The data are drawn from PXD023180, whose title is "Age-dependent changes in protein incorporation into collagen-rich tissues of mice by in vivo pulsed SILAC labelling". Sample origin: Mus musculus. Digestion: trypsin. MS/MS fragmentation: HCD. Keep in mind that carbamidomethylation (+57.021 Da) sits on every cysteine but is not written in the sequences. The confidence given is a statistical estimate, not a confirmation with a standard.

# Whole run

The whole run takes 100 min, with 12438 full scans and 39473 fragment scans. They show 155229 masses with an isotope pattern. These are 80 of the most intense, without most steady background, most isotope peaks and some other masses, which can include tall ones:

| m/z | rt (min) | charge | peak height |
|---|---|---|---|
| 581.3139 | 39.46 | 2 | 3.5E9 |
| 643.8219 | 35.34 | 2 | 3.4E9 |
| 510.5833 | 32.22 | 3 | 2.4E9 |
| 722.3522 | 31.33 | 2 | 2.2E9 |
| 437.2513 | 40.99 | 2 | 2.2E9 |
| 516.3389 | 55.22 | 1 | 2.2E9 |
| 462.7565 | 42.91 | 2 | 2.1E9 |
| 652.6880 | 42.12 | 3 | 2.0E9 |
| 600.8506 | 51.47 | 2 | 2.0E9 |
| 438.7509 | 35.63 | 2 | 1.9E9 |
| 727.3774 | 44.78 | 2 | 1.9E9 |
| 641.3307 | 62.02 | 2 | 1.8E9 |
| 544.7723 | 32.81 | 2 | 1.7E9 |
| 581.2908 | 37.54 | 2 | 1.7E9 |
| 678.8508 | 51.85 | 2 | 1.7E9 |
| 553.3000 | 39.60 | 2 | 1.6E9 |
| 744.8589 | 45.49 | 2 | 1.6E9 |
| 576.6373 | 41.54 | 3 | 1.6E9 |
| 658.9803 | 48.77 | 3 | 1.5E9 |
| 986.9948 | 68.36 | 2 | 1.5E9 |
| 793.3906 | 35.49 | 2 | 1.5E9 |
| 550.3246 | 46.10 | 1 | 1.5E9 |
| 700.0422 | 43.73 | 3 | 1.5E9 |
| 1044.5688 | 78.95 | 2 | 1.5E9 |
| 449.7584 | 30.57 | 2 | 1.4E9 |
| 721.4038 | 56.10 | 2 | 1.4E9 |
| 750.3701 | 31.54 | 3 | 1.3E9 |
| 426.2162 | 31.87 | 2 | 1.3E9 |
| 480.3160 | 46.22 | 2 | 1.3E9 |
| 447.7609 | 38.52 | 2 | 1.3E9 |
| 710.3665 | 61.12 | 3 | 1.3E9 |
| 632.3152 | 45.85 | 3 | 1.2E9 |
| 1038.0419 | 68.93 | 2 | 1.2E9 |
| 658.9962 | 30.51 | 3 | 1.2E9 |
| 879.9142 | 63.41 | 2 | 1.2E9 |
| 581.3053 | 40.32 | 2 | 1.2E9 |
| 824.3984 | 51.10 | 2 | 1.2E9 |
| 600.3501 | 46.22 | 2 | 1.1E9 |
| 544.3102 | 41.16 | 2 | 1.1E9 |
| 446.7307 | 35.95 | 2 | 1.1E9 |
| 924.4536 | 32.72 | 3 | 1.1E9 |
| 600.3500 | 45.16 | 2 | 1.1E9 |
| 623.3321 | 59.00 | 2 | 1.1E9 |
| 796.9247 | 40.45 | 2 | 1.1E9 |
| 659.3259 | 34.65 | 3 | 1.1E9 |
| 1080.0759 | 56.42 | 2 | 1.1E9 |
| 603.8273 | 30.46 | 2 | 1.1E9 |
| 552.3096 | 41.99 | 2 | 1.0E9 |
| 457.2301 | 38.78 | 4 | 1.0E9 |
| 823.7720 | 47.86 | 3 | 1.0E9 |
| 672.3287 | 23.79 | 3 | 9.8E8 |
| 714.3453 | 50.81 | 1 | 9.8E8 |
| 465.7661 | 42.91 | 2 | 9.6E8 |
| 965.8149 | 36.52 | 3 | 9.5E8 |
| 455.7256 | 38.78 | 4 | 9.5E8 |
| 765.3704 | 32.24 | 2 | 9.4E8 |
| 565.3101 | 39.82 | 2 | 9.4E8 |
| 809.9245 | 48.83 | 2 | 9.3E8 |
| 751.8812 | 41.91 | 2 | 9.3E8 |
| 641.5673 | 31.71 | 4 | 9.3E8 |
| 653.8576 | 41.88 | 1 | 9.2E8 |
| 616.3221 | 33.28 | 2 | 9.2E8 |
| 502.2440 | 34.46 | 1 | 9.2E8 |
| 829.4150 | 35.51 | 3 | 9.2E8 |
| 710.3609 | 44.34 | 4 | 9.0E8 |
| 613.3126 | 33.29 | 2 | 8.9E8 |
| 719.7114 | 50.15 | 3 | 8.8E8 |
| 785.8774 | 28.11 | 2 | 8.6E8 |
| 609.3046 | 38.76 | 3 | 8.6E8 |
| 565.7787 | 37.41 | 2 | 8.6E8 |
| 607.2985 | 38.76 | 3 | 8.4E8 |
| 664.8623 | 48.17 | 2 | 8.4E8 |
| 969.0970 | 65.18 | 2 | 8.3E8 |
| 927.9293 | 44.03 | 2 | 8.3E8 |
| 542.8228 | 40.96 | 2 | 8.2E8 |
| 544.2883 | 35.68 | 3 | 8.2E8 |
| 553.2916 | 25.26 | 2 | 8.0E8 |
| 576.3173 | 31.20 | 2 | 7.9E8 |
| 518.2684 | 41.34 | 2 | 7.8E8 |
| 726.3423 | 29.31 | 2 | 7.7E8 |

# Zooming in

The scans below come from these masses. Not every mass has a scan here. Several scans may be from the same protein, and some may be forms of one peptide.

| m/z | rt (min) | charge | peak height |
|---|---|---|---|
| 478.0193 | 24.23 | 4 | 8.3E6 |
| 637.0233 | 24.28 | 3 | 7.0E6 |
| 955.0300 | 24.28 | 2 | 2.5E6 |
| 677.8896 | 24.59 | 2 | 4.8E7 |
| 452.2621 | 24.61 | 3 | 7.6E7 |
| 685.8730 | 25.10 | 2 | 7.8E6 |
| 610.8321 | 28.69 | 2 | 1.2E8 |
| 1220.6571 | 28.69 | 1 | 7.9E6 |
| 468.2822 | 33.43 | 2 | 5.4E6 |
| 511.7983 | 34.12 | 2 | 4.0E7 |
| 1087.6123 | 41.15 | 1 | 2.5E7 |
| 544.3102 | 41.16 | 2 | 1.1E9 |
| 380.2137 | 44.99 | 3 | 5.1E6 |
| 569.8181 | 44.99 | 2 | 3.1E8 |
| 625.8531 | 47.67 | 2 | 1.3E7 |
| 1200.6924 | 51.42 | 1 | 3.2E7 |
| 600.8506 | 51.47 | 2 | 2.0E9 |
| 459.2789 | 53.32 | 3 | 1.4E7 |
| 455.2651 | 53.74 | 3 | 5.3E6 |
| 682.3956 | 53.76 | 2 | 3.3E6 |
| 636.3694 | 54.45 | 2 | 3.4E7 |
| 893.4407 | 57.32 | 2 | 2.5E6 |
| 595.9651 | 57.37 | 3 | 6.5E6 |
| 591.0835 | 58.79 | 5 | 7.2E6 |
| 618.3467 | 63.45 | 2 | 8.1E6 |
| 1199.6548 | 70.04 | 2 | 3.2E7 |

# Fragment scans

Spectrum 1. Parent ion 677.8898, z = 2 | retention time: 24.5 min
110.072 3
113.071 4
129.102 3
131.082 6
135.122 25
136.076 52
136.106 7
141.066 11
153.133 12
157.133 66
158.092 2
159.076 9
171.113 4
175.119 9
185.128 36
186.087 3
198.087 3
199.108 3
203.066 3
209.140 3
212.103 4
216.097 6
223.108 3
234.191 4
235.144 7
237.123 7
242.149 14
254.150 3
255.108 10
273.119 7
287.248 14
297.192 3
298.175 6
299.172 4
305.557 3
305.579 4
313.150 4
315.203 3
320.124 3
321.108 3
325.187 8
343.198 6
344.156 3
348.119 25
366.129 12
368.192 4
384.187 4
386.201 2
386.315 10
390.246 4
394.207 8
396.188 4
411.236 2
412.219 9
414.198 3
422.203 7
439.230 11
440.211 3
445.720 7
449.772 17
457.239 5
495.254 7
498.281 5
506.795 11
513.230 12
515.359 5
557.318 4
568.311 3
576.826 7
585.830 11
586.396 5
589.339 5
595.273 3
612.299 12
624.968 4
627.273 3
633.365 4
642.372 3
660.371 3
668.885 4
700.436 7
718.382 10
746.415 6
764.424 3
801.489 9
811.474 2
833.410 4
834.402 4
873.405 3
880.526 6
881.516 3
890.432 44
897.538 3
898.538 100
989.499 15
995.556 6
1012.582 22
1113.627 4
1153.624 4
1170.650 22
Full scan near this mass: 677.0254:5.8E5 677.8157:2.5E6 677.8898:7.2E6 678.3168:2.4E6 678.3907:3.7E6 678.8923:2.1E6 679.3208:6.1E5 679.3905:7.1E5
Annotation: 131.082 int. GT-CO, 135.122 y1-H2O+, 136.106 y1-NH3+, 141.066 int. GT-H2O, 153.133 y1+, 157.133 a2+, 158.092 int. NA-CO, 159.076 int. GT, 171.113 int. LG, 185.128 b2+, 186.087 int. NA, 198.087 int. TN-H2O, 199.108 int. PT, 212.103 int. NP, 216.097 int. TN, 234.191 int. VK(+6), 242.149 b3+, 255.108 int. GTN-H2O, 273.119 int. GTN, 287.248 y2+, 313.150 int. TNP, 315.203 a4+, 325.187 b4-H2O+, 343.198 b4+, 384.187 int. PTNA, 386.201 int. LGTN, 386.315 y3+, 414.198 int. TNPT, 439.230 b5-H2O+, 440.211 b5-NH3+, 449.772 y8++, 457.239 b5+, 498.281 y9-NH3++, 506.795 y9++, 513.230 int. PTNAE, 515.359 y4+, 557.318 y10++, 576.826 y11-H2O++, 585.830 y11++, 586.396 y5+, 612.299 int. PTNAEV, 633.365 y12-H2O++, 642.372 y12++, 668.885 p-H2O++, 700.436 y6+, 801.489 y7+, 880.526 y8-H2O+, 881.516 y8-NH3+, 898.538 y8+, 995.556 y9-NH3+, 1012.582 y9+, 1113.627 y10+, 1153.624 y11-NH3+, 1170.650 y11+
Ranked matches: {"ALGTNPTNAEVK(+6)K(+6)": "99%"}
Source protein: Myosin light chain 1/3, skeletal muscle isoform (Myl1, P05977)

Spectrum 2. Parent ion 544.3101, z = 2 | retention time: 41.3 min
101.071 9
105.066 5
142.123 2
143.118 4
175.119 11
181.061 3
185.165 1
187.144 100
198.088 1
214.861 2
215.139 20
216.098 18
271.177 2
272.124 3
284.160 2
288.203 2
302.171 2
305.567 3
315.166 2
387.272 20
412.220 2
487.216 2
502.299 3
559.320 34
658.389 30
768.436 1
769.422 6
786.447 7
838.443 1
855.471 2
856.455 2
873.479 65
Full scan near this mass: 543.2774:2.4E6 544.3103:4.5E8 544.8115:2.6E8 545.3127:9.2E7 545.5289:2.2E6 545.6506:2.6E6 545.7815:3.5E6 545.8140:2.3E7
Annotation: 101.071 Imm-Q, 175.119 y1+, 187.144 a2+, 198.088 int. SQ-H2O, 215.139 b2+, 216.098 int. SQ, 271.177 y2-NH3+, 272.124 int. VGD, 284.160 b3-H2O+, 288.203 y2+, 302.171 b3+, 315.166 int. SQV, 387.272 y3+, 412.220 b4-H2O+, 502.299 y4+, 559.320 y5+, 658.389 y6+, 768.436 y7-H2O+, 769.422 y7-NH3+, 786.447 y7+, 855.471 y8-H2O+, 856.455 y8-NH3+, 873.479 y8+
Ranked matches: {"TLSQVGDVLR": "99%"}
Source protein: Myosin light chain 1/3, skeletal muscle isoform (Myl1, P05977)

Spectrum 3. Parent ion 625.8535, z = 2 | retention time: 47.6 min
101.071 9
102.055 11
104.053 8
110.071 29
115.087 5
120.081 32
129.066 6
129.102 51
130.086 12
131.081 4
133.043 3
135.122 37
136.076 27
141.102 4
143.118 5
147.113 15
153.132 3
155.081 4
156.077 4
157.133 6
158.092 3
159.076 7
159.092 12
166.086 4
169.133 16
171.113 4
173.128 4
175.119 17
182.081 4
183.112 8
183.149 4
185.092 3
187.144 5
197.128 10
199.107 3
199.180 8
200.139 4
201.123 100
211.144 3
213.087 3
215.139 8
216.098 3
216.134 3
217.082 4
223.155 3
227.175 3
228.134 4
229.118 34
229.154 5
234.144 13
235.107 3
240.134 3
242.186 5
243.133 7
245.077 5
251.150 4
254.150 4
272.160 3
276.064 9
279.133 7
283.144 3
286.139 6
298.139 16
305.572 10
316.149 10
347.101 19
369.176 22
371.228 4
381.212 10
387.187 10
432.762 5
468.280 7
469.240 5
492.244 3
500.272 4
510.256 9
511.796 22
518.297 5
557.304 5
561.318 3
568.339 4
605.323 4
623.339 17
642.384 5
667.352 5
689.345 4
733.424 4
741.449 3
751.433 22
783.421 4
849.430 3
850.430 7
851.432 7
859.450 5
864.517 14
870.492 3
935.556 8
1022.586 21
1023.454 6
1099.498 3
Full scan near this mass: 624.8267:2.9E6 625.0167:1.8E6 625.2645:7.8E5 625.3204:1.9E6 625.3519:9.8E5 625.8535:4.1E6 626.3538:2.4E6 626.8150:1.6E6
Annotation: 102.055 Imm-E, 120.081 Imm-F, 129.102 y1-H2O+, 130.086 y1-NH3+, 131.081 int. SA-CO, 147.113 y1+, 159.076 int. SA, 201.123 a2+, 215.139 int. IE-CO, 216.134 y2-H2O+, 229.118 b2+, 234.144 y2+, 235.107 int. FS, 242.186 int. IK, 243.133 int. IE, 254.150 int. LSA-H2O, 272.160 int. LSA, 298.139 b3-H2O+, 316.149 b3+, 369.176 b4-H2O+, 371.228 b7++, 381.212 y3+, 387.187 b4+, 432.762 y7++, 468.280 y8++, 492.244 y4-H2O+, 500.272 b5+, 510.256 y4+, 511.796 y9++, 518.297 int. KIEF, 568.339 y10++, 605.323 y5-H2O+, 623.339 y5+, 733.424 y6-H2O+, 741.449 b7+, 751.433 y6+, 864.517 y7+, 870.492 b8+, 935.556 y8+, 1022.586 y9+
Ranked matches: {"DLSAIKIEFSK": "99%"}
Source protein: Myosin light chain 1/3, skeletal muscle isoform (Myl1, P05977)

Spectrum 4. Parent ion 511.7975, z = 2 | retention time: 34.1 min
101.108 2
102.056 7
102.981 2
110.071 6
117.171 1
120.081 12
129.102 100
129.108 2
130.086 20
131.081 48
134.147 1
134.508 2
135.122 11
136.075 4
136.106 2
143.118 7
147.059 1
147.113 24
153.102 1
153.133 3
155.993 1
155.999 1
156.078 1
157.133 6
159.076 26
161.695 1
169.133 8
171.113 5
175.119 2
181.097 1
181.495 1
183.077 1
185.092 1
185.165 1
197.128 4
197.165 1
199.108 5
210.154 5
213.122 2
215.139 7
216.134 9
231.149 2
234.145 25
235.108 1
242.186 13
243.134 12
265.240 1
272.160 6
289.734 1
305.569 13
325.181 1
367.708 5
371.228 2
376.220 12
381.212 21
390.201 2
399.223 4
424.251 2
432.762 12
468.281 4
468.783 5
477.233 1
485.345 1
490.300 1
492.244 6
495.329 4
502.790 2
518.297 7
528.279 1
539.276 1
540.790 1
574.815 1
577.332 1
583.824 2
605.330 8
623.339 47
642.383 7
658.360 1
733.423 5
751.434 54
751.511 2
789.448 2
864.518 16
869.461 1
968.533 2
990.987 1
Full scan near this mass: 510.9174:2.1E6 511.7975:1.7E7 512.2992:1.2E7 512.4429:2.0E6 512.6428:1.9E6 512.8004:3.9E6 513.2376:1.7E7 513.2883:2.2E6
Compared with scan 3, the neutral mass is about 228.11 Da lighter. Shared peaks include scan 3's y1+, y2+, y3+, y5+, y6+, y7+, y7++ and y8++. Moved by the same mass: scan 3's b4+ to 159.076 (b2+ here), b5+ to 272.160 (b3+ here), b8+ to 642.383 (b6+ here).
Annotation: 101.108 Imm-K, 102.056 Imm-E, 120.081 Imm-F, 129.102 y1-H2O+, 130.086 y1-NH3+, 131.081 a2+, 147.113 y1+, 159.076 b2+, 215.139 int. IE-CO, 216.134 y2-H2O+, 234.145 y2+, 235.108 int. FS, 242.186 int. IK, 243.134 int. IE, 272.160 b3+, 367.708 y6-NH3++, 371.228 int. KIE, 376.220 y6++, 381.212 y3+, 390.201 int. IEF, 424.251 y7-NH3++, 432.762 y7++, 468.281 y8++, 468.783 y8++ iso1, 477.233 int. IEFS, 492.244 y4-H2O+, 495.329 b5-H2O+, 502.790 p-H2O++, 518.297 int. KIEF, 605.330 y5-H2O+, 623.339 y5+, 642.383 b6+, 733.423 y6-H2O+, 751.434 y6+, 789.448 b7+, 864.518 y7+
Ranked matches: {"SAIKIEFSK": "99%"}
Source protein: Myosin light chain 1/3, skeletal muscle isoform (Myl1, P05977)

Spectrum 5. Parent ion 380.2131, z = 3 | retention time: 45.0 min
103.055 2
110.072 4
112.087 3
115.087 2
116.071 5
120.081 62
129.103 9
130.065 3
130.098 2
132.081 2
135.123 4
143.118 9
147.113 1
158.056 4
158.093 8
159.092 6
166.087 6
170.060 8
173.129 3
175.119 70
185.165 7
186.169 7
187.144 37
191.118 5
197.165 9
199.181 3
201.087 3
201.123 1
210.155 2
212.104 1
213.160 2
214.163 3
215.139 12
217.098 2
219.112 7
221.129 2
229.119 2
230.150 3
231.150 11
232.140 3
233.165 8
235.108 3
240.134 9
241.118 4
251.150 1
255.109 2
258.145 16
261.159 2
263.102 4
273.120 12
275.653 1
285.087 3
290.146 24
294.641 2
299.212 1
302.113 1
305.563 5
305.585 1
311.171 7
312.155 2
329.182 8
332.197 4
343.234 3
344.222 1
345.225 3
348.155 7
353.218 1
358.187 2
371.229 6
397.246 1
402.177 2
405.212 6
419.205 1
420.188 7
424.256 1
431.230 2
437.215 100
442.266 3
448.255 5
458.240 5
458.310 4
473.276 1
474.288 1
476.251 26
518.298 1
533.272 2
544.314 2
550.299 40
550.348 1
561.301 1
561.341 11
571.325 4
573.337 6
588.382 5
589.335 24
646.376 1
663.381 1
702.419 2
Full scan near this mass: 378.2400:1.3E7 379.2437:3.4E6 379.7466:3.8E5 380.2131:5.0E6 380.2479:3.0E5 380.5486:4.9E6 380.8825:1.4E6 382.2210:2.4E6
Annotation: 112.087 Imm-R-NH3, 120.081 Imm-F, 158.093 y1-NH3+, 175.119 y1+, 201.087 int. EA, 219.112 y3++, 230.150 a2+, 233.165 int. FL-CO, 235.108 int. FD-CO, 240.134 b2-H2O+, 241.118 b2-NH3+, 258.145 b2+, 261.159 int. FL, 263.102 int. FD, 273.120 y2-NH3+, 275.653 y4++, 290.146 y2+, 311.171 b3-H2O+, 312.155 b3-NH3+, 329.182 b3+, 332.197 y5++, 348.155 int. EAF, 419.205 y3-H2O+, 420.188 y3-NH3+, 437.215 y3+, 448.255 a4+, 458.240 b4-H2O+, 476.251 b4+, 533.272 y4-NH3+, 550.299 y4+, 561.341 a5+, 571.325 b5-H2O+, 589.335 b5+, 663.381 y5+, 702.419 b6+
Ranked matches: {"KEAFLLFDR": "99%"}
Source protein: Myosin light chain 1/3, skeletal muscle isoform (Myl1, P05977) (or a close relative)

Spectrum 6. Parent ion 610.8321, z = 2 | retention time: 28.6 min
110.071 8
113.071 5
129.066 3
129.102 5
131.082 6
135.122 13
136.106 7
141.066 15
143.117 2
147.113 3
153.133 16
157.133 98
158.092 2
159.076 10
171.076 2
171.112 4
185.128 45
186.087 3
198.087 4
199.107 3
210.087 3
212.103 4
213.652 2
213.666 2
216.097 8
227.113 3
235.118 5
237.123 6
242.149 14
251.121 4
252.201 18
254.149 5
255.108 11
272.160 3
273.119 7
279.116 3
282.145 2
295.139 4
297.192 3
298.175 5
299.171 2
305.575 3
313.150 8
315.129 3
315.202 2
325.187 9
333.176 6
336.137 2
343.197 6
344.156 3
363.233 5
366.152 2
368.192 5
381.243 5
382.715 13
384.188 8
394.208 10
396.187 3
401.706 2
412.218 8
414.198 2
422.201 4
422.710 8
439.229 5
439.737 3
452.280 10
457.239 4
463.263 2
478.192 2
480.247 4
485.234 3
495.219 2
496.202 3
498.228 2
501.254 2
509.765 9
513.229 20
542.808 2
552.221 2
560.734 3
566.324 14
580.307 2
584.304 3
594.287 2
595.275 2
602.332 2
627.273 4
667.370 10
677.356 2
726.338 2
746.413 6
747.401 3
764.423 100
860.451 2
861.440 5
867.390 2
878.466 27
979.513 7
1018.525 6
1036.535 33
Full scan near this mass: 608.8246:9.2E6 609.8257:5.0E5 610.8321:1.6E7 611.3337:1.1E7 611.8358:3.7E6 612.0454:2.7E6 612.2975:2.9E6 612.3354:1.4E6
Against scan 1, the neutral mass is about 134.12 Da lighter. The peaks in common include scan 1's b2+, b3+, b4+, b5+ and y1+. Moved by the same mass: that scan's y3+ to 252.201 (y2+ here), y4+ to 381.243 (y3+ here), y5+ to 452.280 (y4+ here), y6+ to 566.324 (y5+ here), y7+ to 667.370 (y6+ here).
Annotation: 131.082 int. GT-CO, 135.122 y1-H2O+, 136.106 y1-NH3+, 141.066 int. GT-H2O, 143.117 int. LG-CO, 153.133 y1+, 157.133 a2+, 158.092 int. NA-CO, 159.076 int. GT, 171.112 int. LG, 185.128 b2+, 186.087 int. NA, 198.087 int. TN-H2O, 199.107 int. PT, 212.103 int. NP, 216.097 int. TN, 242.149 b3+, 252.201 y2+, 254.149 int. LGT-H2O, 255.108 int. GTN-H2O, 272.160 int. LGT, 273.119 int. GTN, 295.139 int. TNP-H2O, 313.150 int. TNP, 315.129 int. NAE, 315.202 a4+, 325.187 b4-H2O+, 343.197 b4+, 363.233 y3-H2O+, 381.243 y3+, 382.715 y7++, 384.188 int. PTNA, 414.198 int. TNPT, 439.229 b5-H2O+, 439.737 y8++, 452.280 y4+, 457.239 b5+, 509.765 y10-H2O++, 513.229 int. PTNAE, 566.324 y5+, 667.370 y6+, 746.413 y7-H2O+, 747.401 y7-NH3+, 764.423 y7+, 860.451 y8-H2O+, 861.440 y8-NH3+, 878.466 y8+, 979.513 y9+, 1018.525 y10-H2O+, 1036.535 y10+
Ranked matches: {"ALGTNPTNAEVK(+6)": "99%"}
Source protein: Myosin light chain 1/3, skeletal muscle isoform (Myl1, P05977)

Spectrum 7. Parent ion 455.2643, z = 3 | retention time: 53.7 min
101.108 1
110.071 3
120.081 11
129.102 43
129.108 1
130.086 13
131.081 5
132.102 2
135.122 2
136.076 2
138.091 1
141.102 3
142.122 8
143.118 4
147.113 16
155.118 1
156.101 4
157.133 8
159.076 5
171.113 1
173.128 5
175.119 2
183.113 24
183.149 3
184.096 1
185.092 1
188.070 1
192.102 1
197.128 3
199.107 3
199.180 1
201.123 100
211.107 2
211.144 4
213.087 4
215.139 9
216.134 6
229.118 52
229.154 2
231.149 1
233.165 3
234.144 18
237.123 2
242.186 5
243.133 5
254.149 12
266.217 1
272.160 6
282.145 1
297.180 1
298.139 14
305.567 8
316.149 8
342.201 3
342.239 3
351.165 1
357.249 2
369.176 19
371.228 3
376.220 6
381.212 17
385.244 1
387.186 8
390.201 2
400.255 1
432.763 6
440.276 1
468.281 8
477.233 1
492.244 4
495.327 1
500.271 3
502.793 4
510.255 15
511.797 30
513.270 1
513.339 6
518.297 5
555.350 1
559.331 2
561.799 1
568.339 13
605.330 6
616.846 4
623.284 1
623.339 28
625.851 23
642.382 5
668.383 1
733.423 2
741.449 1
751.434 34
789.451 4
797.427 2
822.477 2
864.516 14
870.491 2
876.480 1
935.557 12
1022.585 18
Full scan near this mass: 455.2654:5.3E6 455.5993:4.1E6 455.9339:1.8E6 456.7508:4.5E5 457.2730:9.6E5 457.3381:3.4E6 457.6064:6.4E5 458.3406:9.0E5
Against scan 3, this peptide measures about 113.08 Da heavier. Shared peaks include that scan's y6+, y7+, y7++, y8+, y8++, y9+, y9++ and y10++. Moved by the same mass: scan 3's b2+ to 342.201 (b3+ here), b4+ to 500.271 (b5+ here).
Annotation: 101.108 Imm-K, 120.081 Imm-F, 129.102 y1-H2O+, 130.086 y1-NH3+, 131.081 int. SA-CO, 147.113 y1+, 159.076 int. SA, 201.123 a2+, 211.107 b2-H2O+, 215.139 int. IE-CO, 216.134 y2-H2O+, 229.118 b2+, 234.144 y2+, 242.186 int. IK, 243.133 int. IE, 254.149 int. LSA-H2O, 272.160 int. LSA, 298.139 int. DLS-H2O, 316.149 int. DLS, 342.201 b3+, 371.228 b7++, 376.220 y6++, 381.212 y3+, 385.244 int. LSAI, 387.186 int. DLSA, 390.201 int. IEF, 400.255 int. SAIK, 432.763 y7++, 468.281 y8++, 477.233 int. IEFS, 492.244 y4-H2O+, 500.271 b5+, 502.793 y9-H2O++, 510.255 y4+, 511.797 y9++, 518.297 int. KIEF, 559.331 y10-H2O++, 568.339 y10++, 605.330 y5-H2O+, 616.846 y11-H2O++, 623.339 y5+, 625.851 y11++, 733.423 y6-H2O+, 741.449 b7+, 751.434 y6+, 864.516 y7+, 935.557 y8+, 1022.585 y9+
Ranked matches: {"IDLSAIKIEFSK": "99%"}
Source protein: Myosin light chain 1/3, skeletal muscle isoform (Myl1, P05977)

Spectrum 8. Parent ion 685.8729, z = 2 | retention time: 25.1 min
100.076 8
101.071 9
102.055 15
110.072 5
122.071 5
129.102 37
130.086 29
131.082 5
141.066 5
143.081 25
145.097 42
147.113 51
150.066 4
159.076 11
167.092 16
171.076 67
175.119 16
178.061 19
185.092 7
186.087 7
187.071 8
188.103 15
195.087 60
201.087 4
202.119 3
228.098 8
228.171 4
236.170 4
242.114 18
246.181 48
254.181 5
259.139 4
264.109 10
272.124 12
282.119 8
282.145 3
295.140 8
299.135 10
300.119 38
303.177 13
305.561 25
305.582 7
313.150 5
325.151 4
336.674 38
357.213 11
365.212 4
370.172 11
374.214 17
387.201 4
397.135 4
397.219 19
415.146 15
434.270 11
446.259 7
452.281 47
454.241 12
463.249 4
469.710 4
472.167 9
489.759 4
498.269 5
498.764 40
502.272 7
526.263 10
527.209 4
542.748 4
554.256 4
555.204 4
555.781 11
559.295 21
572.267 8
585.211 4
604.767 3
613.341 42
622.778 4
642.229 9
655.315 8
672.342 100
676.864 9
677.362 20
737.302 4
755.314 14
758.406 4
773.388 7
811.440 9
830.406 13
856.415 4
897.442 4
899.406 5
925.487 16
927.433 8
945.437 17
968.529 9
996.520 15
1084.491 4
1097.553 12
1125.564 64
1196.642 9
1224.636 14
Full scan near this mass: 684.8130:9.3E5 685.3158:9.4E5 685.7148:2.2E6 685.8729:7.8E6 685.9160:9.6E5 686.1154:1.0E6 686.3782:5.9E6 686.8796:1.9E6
Annotation: 102.055 Imm-E, 129.102 y1-H2O+, 130.086 y1-NH3+, 147.113 y1+, 228.171 y2-H2O+, 246.181 y2+, 295.140 int. TNP-H2O, 313.150 int. TNP, 357.213 y3-H2O+, 370.172 int. GTNP, 397.219 b8-H2O++, 446.259 y4+, 454.241 b9-H2O++, 463.249 b9++, 489.759 b10-H2O++, 498.764 b10++, 613.341 b6+, 676.864 p-H2O++, 677.362 p-NH3++, 758.406 y7+, 811.440 b8+, 925.487 b9+, 968.529 a10+, 996.520 b10+, 1125.564 b11+, 1196.642 a12+, 1224.636 b12+
Ranked matches: {"RALGTNPTNAEVK": "99%"}
Source protein: Myosin light chain 1/3, skeletal muscle isoform (Myl1, P05977)

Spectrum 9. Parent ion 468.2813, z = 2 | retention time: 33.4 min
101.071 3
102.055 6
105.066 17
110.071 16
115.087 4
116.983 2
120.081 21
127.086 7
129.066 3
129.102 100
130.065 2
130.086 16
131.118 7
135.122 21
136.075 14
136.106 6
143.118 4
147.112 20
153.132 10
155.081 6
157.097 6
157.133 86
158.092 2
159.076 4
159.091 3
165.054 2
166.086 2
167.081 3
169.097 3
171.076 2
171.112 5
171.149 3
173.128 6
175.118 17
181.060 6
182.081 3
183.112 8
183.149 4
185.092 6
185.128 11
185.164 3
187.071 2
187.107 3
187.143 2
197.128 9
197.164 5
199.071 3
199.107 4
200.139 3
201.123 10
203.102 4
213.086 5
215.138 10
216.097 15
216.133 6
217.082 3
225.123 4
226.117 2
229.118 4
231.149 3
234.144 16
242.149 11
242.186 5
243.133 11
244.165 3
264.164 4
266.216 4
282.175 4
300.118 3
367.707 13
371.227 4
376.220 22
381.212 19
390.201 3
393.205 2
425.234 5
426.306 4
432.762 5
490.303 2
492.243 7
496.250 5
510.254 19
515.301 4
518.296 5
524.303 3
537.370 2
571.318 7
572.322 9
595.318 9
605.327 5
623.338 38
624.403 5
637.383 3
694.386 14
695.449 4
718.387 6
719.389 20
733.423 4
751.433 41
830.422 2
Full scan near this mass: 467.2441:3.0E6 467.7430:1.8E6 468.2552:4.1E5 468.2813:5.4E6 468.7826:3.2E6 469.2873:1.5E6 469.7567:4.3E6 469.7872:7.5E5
Compared with scan 4, this peptide measures about 87.03 Da lighter. Shared peaks include that scan's y1+, y2+, y3+, y5+, y6+, y6++ and y7++. Shifted by that mass: that scan's b3+ to 185.128 (b2+ here).
Annotation: 102.055 Imm-E, 120.081 Imm-F, 129.102 y1-H2O+, 130.086 y1-NH3+, 147.112 y1+, 157.133 a2+, 185.128 b2+, 216.133 y2-H2O+, 234.144 y2+, 367.707 y6-NH3++, 371.227 int. KIE, 376.220 y6++, 381.212 y3+, 390.201 int. IEF, 426.306 b4+, 432.762 y7++, 492.243 y4-H2O+, 510.254 y4+, 518.296 int. KIEF, 605.327 y5-H2O+, 623.338 y5+, 733.423 y6-H2O+, 751.433 y6+
Ranked matches: {"AIKIEFSK": "99%"}
Source protein: Myosin light chain 1/3, skeletal muscle isoform (Myl1, P05977)

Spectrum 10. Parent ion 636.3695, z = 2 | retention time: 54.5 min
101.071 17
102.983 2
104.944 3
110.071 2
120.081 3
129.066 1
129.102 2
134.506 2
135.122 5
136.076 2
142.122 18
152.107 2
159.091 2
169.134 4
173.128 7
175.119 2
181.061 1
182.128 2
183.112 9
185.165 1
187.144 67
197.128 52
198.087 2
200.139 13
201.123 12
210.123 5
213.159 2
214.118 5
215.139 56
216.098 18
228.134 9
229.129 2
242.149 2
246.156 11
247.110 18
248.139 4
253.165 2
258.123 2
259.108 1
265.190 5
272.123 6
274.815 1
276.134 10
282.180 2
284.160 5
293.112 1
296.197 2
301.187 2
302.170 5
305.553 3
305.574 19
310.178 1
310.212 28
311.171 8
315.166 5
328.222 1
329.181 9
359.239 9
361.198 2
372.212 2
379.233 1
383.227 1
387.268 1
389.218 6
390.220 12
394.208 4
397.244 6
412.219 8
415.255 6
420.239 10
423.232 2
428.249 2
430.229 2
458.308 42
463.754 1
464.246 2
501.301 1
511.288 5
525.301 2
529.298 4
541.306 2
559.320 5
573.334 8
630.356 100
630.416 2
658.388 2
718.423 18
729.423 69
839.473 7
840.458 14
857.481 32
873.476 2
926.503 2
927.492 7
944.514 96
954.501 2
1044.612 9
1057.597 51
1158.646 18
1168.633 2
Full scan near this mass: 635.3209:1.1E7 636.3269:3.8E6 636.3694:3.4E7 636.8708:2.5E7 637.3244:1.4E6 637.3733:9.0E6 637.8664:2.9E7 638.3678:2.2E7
Annotation: 101.071 Imm-Q, 173.128 int. LS-CO, 183.112 int. LS-H2O, 185.165 int. VL-CO, 187.144 a2+, 197.128 b2-H2O+, 198.087 int. SQ-H2O, 200.139 int. QV-CO, 201.123 int. LS, 213.159 int. VL, 215.139 b2+, 216.098 int. SQ, 228.134 int. QV, 229.129 y2-NH3+, 246.156 y2+, 272.123 int. VGD, 284.160 int. TLS-H2O, 302.170 int. TLS, 310.212 b3-H2O+, 311.171 int. LSQ-H2O, 315.166 int. SQV, 328.222 b3+, 329.181 int. LSQ, 359.239 y3+, 397.244 b4-H2O+, 415.255 b4+, 420.239 y8-H2O++, 428.249 int. LSQV, 430.229 int. TLSQ, 458.308 y4+, 463.754 y9-H2O++, 464.246 y9-NH3++, 525.301 b5-H2O+, 529.298 y10++, 573.334 y5+, 630.356 y6+, 729.423 y7+, 839.473 y8-H2O+, 840.458 y8-NH3+, 857.481 y8+, 926.503 y9-H2O+, 927.492 y9-NH3+, 944.514 y9+, 1057.597 y10+, 1158.646 y11+
Ranked matches: {"ITLSQVGDVLRA": "99%"}
Source protein: Myosin light chain 1/3, skeletal muscle isoform (Myl1, P05977)

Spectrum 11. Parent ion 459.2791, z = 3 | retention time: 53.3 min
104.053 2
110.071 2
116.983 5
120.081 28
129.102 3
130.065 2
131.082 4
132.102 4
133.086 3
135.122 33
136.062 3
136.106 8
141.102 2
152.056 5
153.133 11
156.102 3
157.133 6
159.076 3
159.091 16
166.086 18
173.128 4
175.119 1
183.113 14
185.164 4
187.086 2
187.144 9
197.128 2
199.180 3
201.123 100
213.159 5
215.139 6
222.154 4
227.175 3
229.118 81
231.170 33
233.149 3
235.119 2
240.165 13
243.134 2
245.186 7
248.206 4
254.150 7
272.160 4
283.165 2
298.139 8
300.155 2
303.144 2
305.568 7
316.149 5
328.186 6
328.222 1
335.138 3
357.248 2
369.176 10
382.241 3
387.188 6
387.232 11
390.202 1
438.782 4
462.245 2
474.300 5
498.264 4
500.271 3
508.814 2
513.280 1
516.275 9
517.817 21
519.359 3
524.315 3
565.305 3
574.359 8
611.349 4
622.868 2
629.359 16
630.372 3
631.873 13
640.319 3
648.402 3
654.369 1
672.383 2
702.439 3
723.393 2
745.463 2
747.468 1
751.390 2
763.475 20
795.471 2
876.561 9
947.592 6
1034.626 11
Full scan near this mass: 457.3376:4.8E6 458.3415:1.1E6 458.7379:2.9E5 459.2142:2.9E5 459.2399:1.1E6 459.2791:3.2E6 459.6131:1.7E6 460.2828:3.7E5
Against scan 7, this peptide measures about 12.04 Da heavier. Recurring here: scan 7's b2+ and b5+. Shifted by that mass, divided by the ion's charge: scan 7's y6+ to 763.475, y6++ to 382.241, y7+ to 876.561, y7++ to 438.782, y8+ to 947.592.
Annotation: 120.081 Imm-F, 131.082 int. SA-CO, 135.122 y1-H2O+, 136.106 y1-NH3+, 153.133 y1+, 159.076 int. SA, 201.123 a2+, 215.139 int. IE-CO, 222.154 y2-H2O+, 229.118 b2+, 240.165 y2+, 243.134 int. IE, 248.206 int. IK(+6), 254.150 int. LSA-H2O, 272.160 int. LSA, 298.139 int. DLS-H2O, 316.149 int. DLS, 382.241 y6++, 387.188 int. DLSA, 387.232 y3+, 390.202 int. IEF, 438.782 y7++, 474.300 y8++, 498.264 y4-H2O+, 500.271 b5+, 508.814 y9-H2O++, 516.275 y4+, 517.817 y9++, 524.315 int. K(+6)IEF, 574.359 y10++, 611.349 y5-H2O+, 622.868 y11-H2O++, 629.359 y5+, 631.873 y11++, 745.463 y6-H2O+, 747.468 b7+, 763.475 y6+, 876.561 y7+, 947.592 y8+, 1034.626 y9+
Ranked matches: {"IDLSAIK(+6)IEFSK(+6)": "99%"}
Source protein: Myosin light chain 1/3, skeletal muscle isoform (Myl1, P05977)

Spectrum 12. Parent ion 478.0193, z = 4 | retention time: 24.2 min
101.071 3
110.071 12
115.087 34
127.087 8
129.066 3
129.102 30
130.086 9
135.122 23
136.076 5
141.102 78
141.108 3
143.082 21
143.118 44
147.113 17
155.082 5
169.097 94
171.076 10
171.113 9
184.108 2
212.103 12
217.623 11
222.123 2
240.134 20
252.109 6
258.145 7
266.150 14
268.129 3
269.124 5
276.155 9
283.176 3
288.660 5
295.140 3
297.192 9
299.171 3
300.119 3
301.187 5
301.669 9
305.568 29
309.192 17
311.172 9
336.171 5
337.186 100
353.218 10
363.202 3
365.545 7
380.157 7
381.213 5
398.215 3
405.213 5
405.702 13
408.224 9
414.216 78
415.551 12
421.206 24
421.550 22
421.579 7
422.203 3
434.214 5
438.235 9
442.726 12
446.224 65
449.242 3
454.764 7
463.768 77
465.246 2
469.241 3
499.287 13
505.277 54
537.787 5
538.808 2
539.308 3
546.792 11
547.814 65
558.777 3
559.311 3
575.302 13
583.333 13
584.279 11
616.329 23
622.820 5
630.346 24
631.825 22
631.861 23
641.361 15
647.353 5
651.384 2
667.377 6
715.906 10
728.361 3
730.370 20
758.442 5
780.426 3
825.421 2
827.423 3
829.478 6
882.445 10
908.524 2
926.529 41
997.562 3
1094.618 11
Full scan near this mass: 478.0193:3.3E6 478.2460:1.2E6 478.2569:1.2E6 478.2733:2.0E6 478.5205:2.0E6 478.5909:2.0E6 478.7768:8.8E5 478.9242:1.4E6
Annotation: 115.087 a2+, 129.102 y1-H2O+, 130.086 y1-NH3+, 143.082 b2+, 147.113 y1+, 222.123 b3-H2O+, 240.134 b3+, 258.145 y2-H2O+, 266.150 int. PAP, 276.155 y2+, 283.176 a4+, 297.192 int. PAK, 311.172 b4+, 337.186 int. APAP, 365.545 y10+++, 408.224 b5+, 421.579 y12+++, 454.764 y8-H2O++, 463.768 y8++, 499.287 y9++, 505.277 int. PAPAPA, 538.808 y10-H2O++, 539.308 y10-H2O++ iso1, 547.814 y10++, 583.333 y11++, 630.346 y5+, 631.861 y12++, 647.353 b8+, 651.384 int. PAKPKE, 667.377 y13++, 715.906 y14++, 758.442 y6+, 829.478 y7+, 908.524 y8-H2O+, 926.529 y8+, 997.562 y9+, 1094.618 y10+
Ranked matches: {"AAPAPAPAPAPAPAKPKEEK": "99%"}
Source protein: Myosin light chain 1/3, skeletal muscle isoform (Myl1, P05977)

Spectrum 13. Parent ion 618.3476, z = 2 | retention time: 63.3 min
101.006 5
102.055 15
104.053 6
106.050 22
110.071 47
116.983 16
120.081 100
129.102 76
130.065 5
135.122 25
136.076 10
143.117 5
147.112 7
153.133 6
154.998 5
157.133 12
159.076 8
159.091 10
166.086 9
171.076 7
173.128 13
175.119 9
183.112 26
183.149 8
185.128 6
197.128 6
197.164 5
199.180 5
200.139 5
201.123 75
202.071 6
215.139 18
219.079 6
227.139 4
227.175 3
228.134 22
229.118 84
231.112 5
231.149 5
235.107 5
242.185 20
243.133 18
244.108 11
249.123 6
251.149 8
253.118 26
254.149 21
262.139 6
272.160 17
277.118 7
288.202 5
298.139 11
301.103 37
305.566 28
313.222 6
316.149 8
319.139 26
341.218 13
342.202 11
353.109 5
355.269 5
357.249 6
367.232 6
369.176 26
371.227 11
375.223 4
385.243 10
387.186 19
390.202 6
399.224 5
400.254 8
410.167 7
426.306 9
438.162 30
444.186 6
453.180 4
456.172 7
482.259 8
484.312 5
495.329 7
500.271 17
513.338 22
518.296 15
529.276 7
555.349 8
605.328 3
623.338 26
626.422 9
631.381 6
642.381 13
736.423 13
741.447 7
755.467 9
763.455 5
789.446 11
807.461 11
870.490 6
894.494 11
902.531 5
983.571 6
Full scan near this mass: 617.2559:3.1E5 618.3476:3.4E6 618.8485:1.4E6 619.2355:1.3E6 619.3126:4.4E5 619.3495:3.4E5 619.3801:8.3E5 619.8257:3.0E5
Relative to scan 7, the neutral mass is about 128.09 Da lighter. Recurring here: scan 7's b2+, b3+, b5+, b7+ and b7++. Shifted by that mass: that scan's y2+ to 106.050 (y1+ here), y3+ to 253.118 (y2+ here), y6+ to 623.338 (y5+ here), y7+ to 736.423 (y6+ here), y8+ to 807.461 (y7+ here).
Annotation: 102.055 Imm-E, 106.050 y1+, 120.081 Imm-F, 201.123 a2+, 229.118 b2+, 235.107 y2-H2O+, 253.118 y2+, 254.149 int. LSA-H2O, 272.160 int. LSA, 298.139 int. DLS-H2O, 313.222 int. AIK, 316.149 int. DLS, 342.202 b3+, 355.269 int. IKI, 371.227 b7++, 385.243 int. LSAI, 387.186 int. DLSA, 390.202 int. IEF, 400.254 int. SAIK, 426.306 int. AIKI, 482.259 b5-H2O+, 484.312 int. IKIE, 500.271 b5+, 518.296 int. KIEF, 605.328 y5-H2O+, 623.338 y5+, 736.423 y6+, 741.447 b7+, 789.446 y7-H2O+, 807.461 y7+, 894.494 y8+, 983.571 b9+
Ranked matches: {"IDLSAIKIEFS": "99%"}
Source protein: Myosin light chain 1/3, skeletal muscle isoform (Myl1, P05977)

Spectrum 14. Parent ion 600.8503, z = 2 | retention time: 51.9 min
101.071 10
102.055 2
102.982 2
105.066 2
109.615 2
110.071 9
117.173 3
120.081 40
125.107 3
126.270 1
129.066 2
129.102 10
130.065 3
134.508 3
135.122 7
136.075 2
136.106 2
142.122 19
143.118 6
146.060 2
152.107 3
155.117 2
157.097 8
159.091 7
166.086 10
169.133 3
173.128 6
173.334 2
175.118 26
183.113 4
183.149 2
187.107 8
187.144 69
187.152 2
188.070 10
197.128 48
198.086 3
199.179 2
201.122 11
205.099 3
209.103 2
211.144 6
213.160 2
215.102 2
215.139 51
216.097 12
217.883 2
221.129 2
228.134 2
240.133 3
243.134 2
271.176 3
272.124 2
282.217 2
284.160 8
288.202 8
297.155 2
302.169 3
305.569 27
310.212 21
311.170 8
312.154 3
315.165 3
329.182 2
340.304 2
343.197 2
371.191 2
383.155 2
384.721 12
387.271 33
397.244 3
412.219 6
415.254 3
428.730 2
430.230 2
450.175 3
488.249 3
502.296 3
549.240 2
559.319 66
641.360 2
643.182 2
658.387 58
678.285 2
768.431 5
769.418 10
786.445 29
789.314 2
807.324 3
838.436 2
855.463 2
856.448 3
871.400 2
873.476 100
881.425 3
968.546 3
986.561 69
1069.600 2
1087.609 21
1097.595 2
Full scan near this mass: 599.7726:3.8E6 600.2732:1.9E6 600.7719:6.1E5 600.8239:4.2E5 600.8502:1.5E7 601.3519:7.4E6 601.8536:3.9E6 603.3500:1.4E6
Against scan 10, the neutral mass is about 71.04 Da lighter. Shared peaks include scan 10's b2+ and b4+. Shifted by that mass: that scan's y2+ to 175.118 (y1+ here), y3+ to 288.202 (y2+ here), y4+ to 387.271 (y3+ here), y5+ to 502.296 (y4+ here), y6+ to 559.319 (y5+ here).
Annotation: 101.071 Imm-Q, 129.102 int. VG-CO, 157.097 int. VG, 173.128 int. LS-CO, 175.118 y1+, 183.113 int. LS-H2O, 187.107 int. DV-CO, 187.144 a2+, 197.128 b2-H2O+, 198.086 int. SQ-H2O, 201.122 int. LS, 213.160 int. VL, 215.102 int. DV, 215.139 b2+, 216.097 int. SQ, 228.134 int. QV, 271.176 y2-NH3+, 272.124 int. VGD, 284.160 int. TLS-H2O, 288.202 y2+, 297.155 int. SQV-H2O, 302.169 int. TLS, 310.212 b3-H2O+, 311.170 int. LSQ-H2O, 315.165 int. SQV, 329.182 int. LSQ, 371.191 int. VGDV, 384.721 y7-H2O++, 387.271 y3+, 397.244 b4-H2O+, 415.254 b4+, 428.730 y8-NH3++, 430.230 int. TLSQ, 502.296 y4+, 559.319 y5+, 641.360 y6-NH3+, 658.387 y6+, 768.431 y7-H2O+, 769.418 y7-NH3+, 786.445 y7+, 855.463 y8-H2O+, 856.448 y8-NH3+, 873.476 y8+, 968.546 y9-H2O+, 986.561 y9+, 1069.600 y10-H2O+, 1087.609 y10+
Ranked matches: {"ITLSQVGDVLR": "99%"}
Source protein: Myosin light chain 1/3, skeletal muscle isoform (Myl1, P05977)

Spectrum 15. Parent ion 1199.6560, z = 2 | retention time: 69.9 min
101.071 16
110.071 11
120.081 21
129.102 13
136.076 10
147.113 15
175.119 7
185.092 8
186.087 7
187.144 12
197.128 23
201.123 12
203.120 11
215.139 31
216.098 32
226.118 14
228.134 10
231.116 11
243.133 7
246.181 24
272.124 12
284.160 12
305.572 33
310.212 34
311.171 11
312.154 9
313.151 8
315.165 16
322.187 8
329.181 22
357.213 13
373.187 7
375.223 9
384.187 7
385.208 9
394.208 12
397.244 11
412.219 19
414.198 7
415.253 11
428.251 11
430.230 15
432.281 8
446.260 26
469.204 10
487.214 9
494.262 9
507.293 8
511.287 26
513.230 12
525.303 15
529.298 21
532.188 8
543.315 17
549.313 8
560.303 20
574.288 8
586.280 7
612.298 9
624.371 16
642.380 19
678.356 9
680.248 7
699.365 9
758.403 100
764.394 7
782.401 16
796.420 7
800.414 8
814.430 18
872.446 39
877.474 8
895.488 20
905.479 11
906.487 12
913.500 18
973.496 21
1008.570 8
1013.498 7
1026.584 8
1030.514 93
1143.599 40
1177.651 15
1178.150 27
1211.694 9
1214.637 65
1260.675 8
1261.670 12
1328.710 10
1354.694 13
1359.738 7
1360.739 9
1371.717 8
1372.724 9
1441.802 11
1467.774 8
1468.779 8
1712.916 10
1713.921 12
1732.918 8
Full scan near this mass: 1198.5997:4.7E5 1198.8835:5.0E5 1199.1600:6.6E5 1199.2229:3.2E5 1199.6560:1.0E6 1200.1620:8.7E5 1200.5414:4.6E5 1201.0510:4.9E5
Annotation: 101.071 Imm-Q, 129.102 y1-H2O+, 147.113 y1+, 186.087 int. NA, 187.144 a2+, 197.128 b2-H2O+, 201.123 int. LS, 215.139 b2+, 216.098 int. SQ, 228.134 int. QV, 246.181 y2+, 272.124 int. VGD, 310.212 b3-H2O+, 311.171 int. LSQ-H2O, 313.151 int. TNP, 315.165 int. SQV, 329.181 int. LSQ, 357.213 y3-H2O+, 375.223 y3+, 384.187 int. PTNA, 385.208 int. GDVL, 397.244 b4-H2O+, 414.198 int. TNPT, 415.253 b4+, 428.251 y4-H2O+, 430.230 int. TLSQ, 446.260 y4+, 513.230 int. PTNAE, 525.303 b5-H2O+, 543.315 b5+, 560.303 y5+, 612.298 int. PTNAEV, 624.371 b6-H2O+, 642.380 b6+, 758.403 y7+, 796.420 b8-H2O+, 814.430 b8+, 872.446 y8+, 895.488 b9-H2O+, 913.500 b9+, 973.496 y9+, 1008.570 b10-H2O+, 1026.584 b10+, 1030.514 y10+, 1143.599 y11+, 1214.637 y12+
Ranked matches: {"ITLSQVGDVLRALGTNPTNAEVK with an M+2 precursor": "70%", "ITLSQVGDVLRALGTN(deam)PTNAEVK with an M+1 precursor": "15%"}
Either deamidation, or the instrument picked a heavier isotope.
Source protein: Myosin light chain 1/3, skeletal muscle isoform (Myl1, P05977)

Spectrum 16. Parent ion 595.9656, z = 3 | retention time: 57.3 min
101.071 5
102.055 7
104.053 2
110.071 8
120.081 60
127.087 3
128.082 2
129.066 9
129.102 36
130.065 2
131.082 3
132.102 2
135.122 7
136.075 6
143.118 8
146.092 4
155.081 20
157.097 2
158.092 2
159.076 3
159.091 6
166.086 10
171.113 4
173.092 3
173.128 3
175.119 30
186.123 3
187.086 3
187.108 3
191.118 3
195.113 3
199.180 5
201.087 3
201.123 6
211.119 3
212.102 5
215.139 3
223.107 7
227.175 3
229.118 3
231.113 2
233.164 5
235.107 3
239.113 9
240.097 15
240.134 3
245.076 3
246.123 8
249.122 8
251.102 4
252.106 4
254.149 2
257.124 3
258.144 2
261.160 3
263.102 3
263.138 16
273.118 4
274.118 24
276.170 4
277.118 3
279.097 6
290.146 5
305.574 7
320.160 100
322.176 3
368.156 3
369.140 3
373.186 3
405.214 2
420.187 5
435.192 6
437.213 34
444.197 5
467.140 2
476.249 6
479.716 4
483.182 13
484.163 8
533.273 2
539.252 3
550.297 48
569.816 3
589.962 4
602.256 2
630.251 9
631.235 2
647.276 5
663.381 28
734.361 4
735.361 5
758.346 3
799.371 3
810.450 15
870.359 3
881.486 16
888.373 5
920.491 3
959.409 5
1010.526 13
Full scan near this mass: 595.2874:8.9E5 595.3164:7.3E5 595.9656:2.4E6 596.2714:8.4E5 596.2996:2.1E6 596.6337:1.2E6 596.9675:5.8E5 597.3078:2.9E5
Against scan 5, the neutral mass is about 647.26 Da heavier. The peaks in common include that scan's y1+, y2+, y3+, y4+ and y5+.
Annotation: 101.071 a1+, 102.055 Imm-E, 120.081 Imm-F, 158.092 y1-NH3+, 173.092 int. EA-CO, 175.119 y1+, 199.180 int. LL-CO, 201.087 int. EA, 227.175 int. LL, 233.164 int. FL-CO, 235.107 int. DF-CO, 239.113 b2-H2O+, 240.097 b2-NH3+, 240.134 int. KE-H2O, 245.076 int. ED, 257.124 b2+, 258.144 int. KE, 261.160 int. FL, 263.102 int. DF, 273.118 y2-NH3+, 276.170 int. FK, 290.146 y2+, 368.156 b3-H2O+, 369.140 b3-NH3+, 405.214 int. FKE, 420.187 y3-NH3+, 437.213 y3+, 444.197 b7-H2O++, 476.249 int. FKEA, 479.716 b8-H2O++, 483.182 b4-H2O+, 484.163 b4-NH3+, 533.273 y4-NH3+, 550.297 y4+, 569.816 y9++, 589.962 p-H2O+++, 630.251 b5-H2O+, 631.235 b5-NH3+, 663.381 y5+, 758.346 b6-H2O+, 810.450 y6+, 881.486 y7+, 888.373 b7-NH3+, 959.409 b8-NH3+, 1010.526 y8+
Ranked matches: {"QQEDFKEAFLLFDR": "99%"}
Source protein: Myosin light chain 1/3, skeletal muscle isoform (Myl1, P05977)

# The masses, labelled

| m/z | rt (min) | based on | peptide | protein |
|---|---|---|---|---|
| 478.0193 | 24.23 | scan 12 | AAPAPAPAPAPAPAKPKEEK | Myl1 |
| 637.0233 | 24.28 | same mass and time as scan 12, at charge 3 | AAPAPAPAPAPAPAKPKEEK | Myl1 |
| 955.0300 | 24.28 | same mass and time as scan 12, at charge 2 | AAPAPAPAPAPAPAKPKEEK | Myl1 |
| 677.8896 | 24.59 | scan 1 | ALGTNPTNAEVK(+6)K(+6) | Myl1 |
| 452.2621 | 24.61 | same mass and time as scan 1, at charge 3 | ALGTNPTNAEVK(+6)K(+6) | Myl1 |
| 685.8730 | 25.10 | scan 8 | RALGTNPTNAEVK | Myl1 |
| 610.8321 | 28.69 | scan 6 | ALGTNPTNAEVK(+6) | Myl1 |
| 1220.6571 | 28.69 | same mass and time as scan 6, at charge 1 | ALGTNPTNAEVK(+6) | Myl1 |
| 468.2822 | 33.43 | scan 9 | AIKIEFSK | Myl1 |
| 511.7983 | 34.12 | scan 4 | SAIKIEFSK | Myl1 |
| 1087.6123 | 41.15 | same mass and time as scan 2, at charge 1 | TLSQVGDVLR | Myl1 |
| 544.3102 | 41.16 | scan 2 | TLSQVGDVLR | Myl1 |
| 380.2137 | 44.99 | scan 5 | KEAFLLFDR | Myl1 (or a close relative) |
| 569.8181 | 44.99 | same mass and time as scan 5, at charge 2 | KEAFLLFDR | Myl1 (or a close relative) |
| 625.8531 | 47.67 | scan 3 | DLSAIKIEFSK | Myl1 |
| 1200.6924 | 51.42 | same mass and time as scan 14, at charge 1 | ITLSQVGDVLR | Myl1 |
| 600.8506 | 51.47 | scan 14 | ITLSQVGDVLR | Myl1 |
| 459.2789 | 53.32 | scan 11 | IDLSAIK(+6)IEFSK(+6) | Myl1 |
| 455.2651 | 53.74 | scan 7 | IDLSAIKIEFSK | Myl1 |
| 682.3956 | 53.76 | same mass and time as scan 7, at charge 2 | IDLSAIKIEFSK | Myl1 |
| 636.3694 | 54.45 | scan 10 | ITLSQVGDVLRA | Myl1 |
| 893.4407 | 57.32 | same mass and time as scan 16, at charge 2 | QQEDFKEAFLLFDR | Myl1 |
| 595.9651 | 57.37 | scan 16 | QQEDFKEAFLLFDR | Myl1 |
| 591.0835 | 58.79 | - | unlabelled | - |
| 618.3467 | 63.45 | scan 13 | IDLSAIKIEFS | Myl1 |
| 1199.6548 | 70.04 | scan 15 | ITLSQVGDVLRALGTNPTNAEVK with an M+2 precursor (uncertain) | Myl1 |

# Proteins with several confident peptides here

- Scans 1, 2, 3, 4, 5, 6, 7, 8, 9, 10, 11, 12, 13, 14, 15 and 16: 15 peptides of Myosin light chain 1/3, skeletal muscle isoform (Myl1, P05977). These scans cover residues 12-43, 45-58 and 64-87 of its 188 residues. 1 of the peptides could also come from a close relative.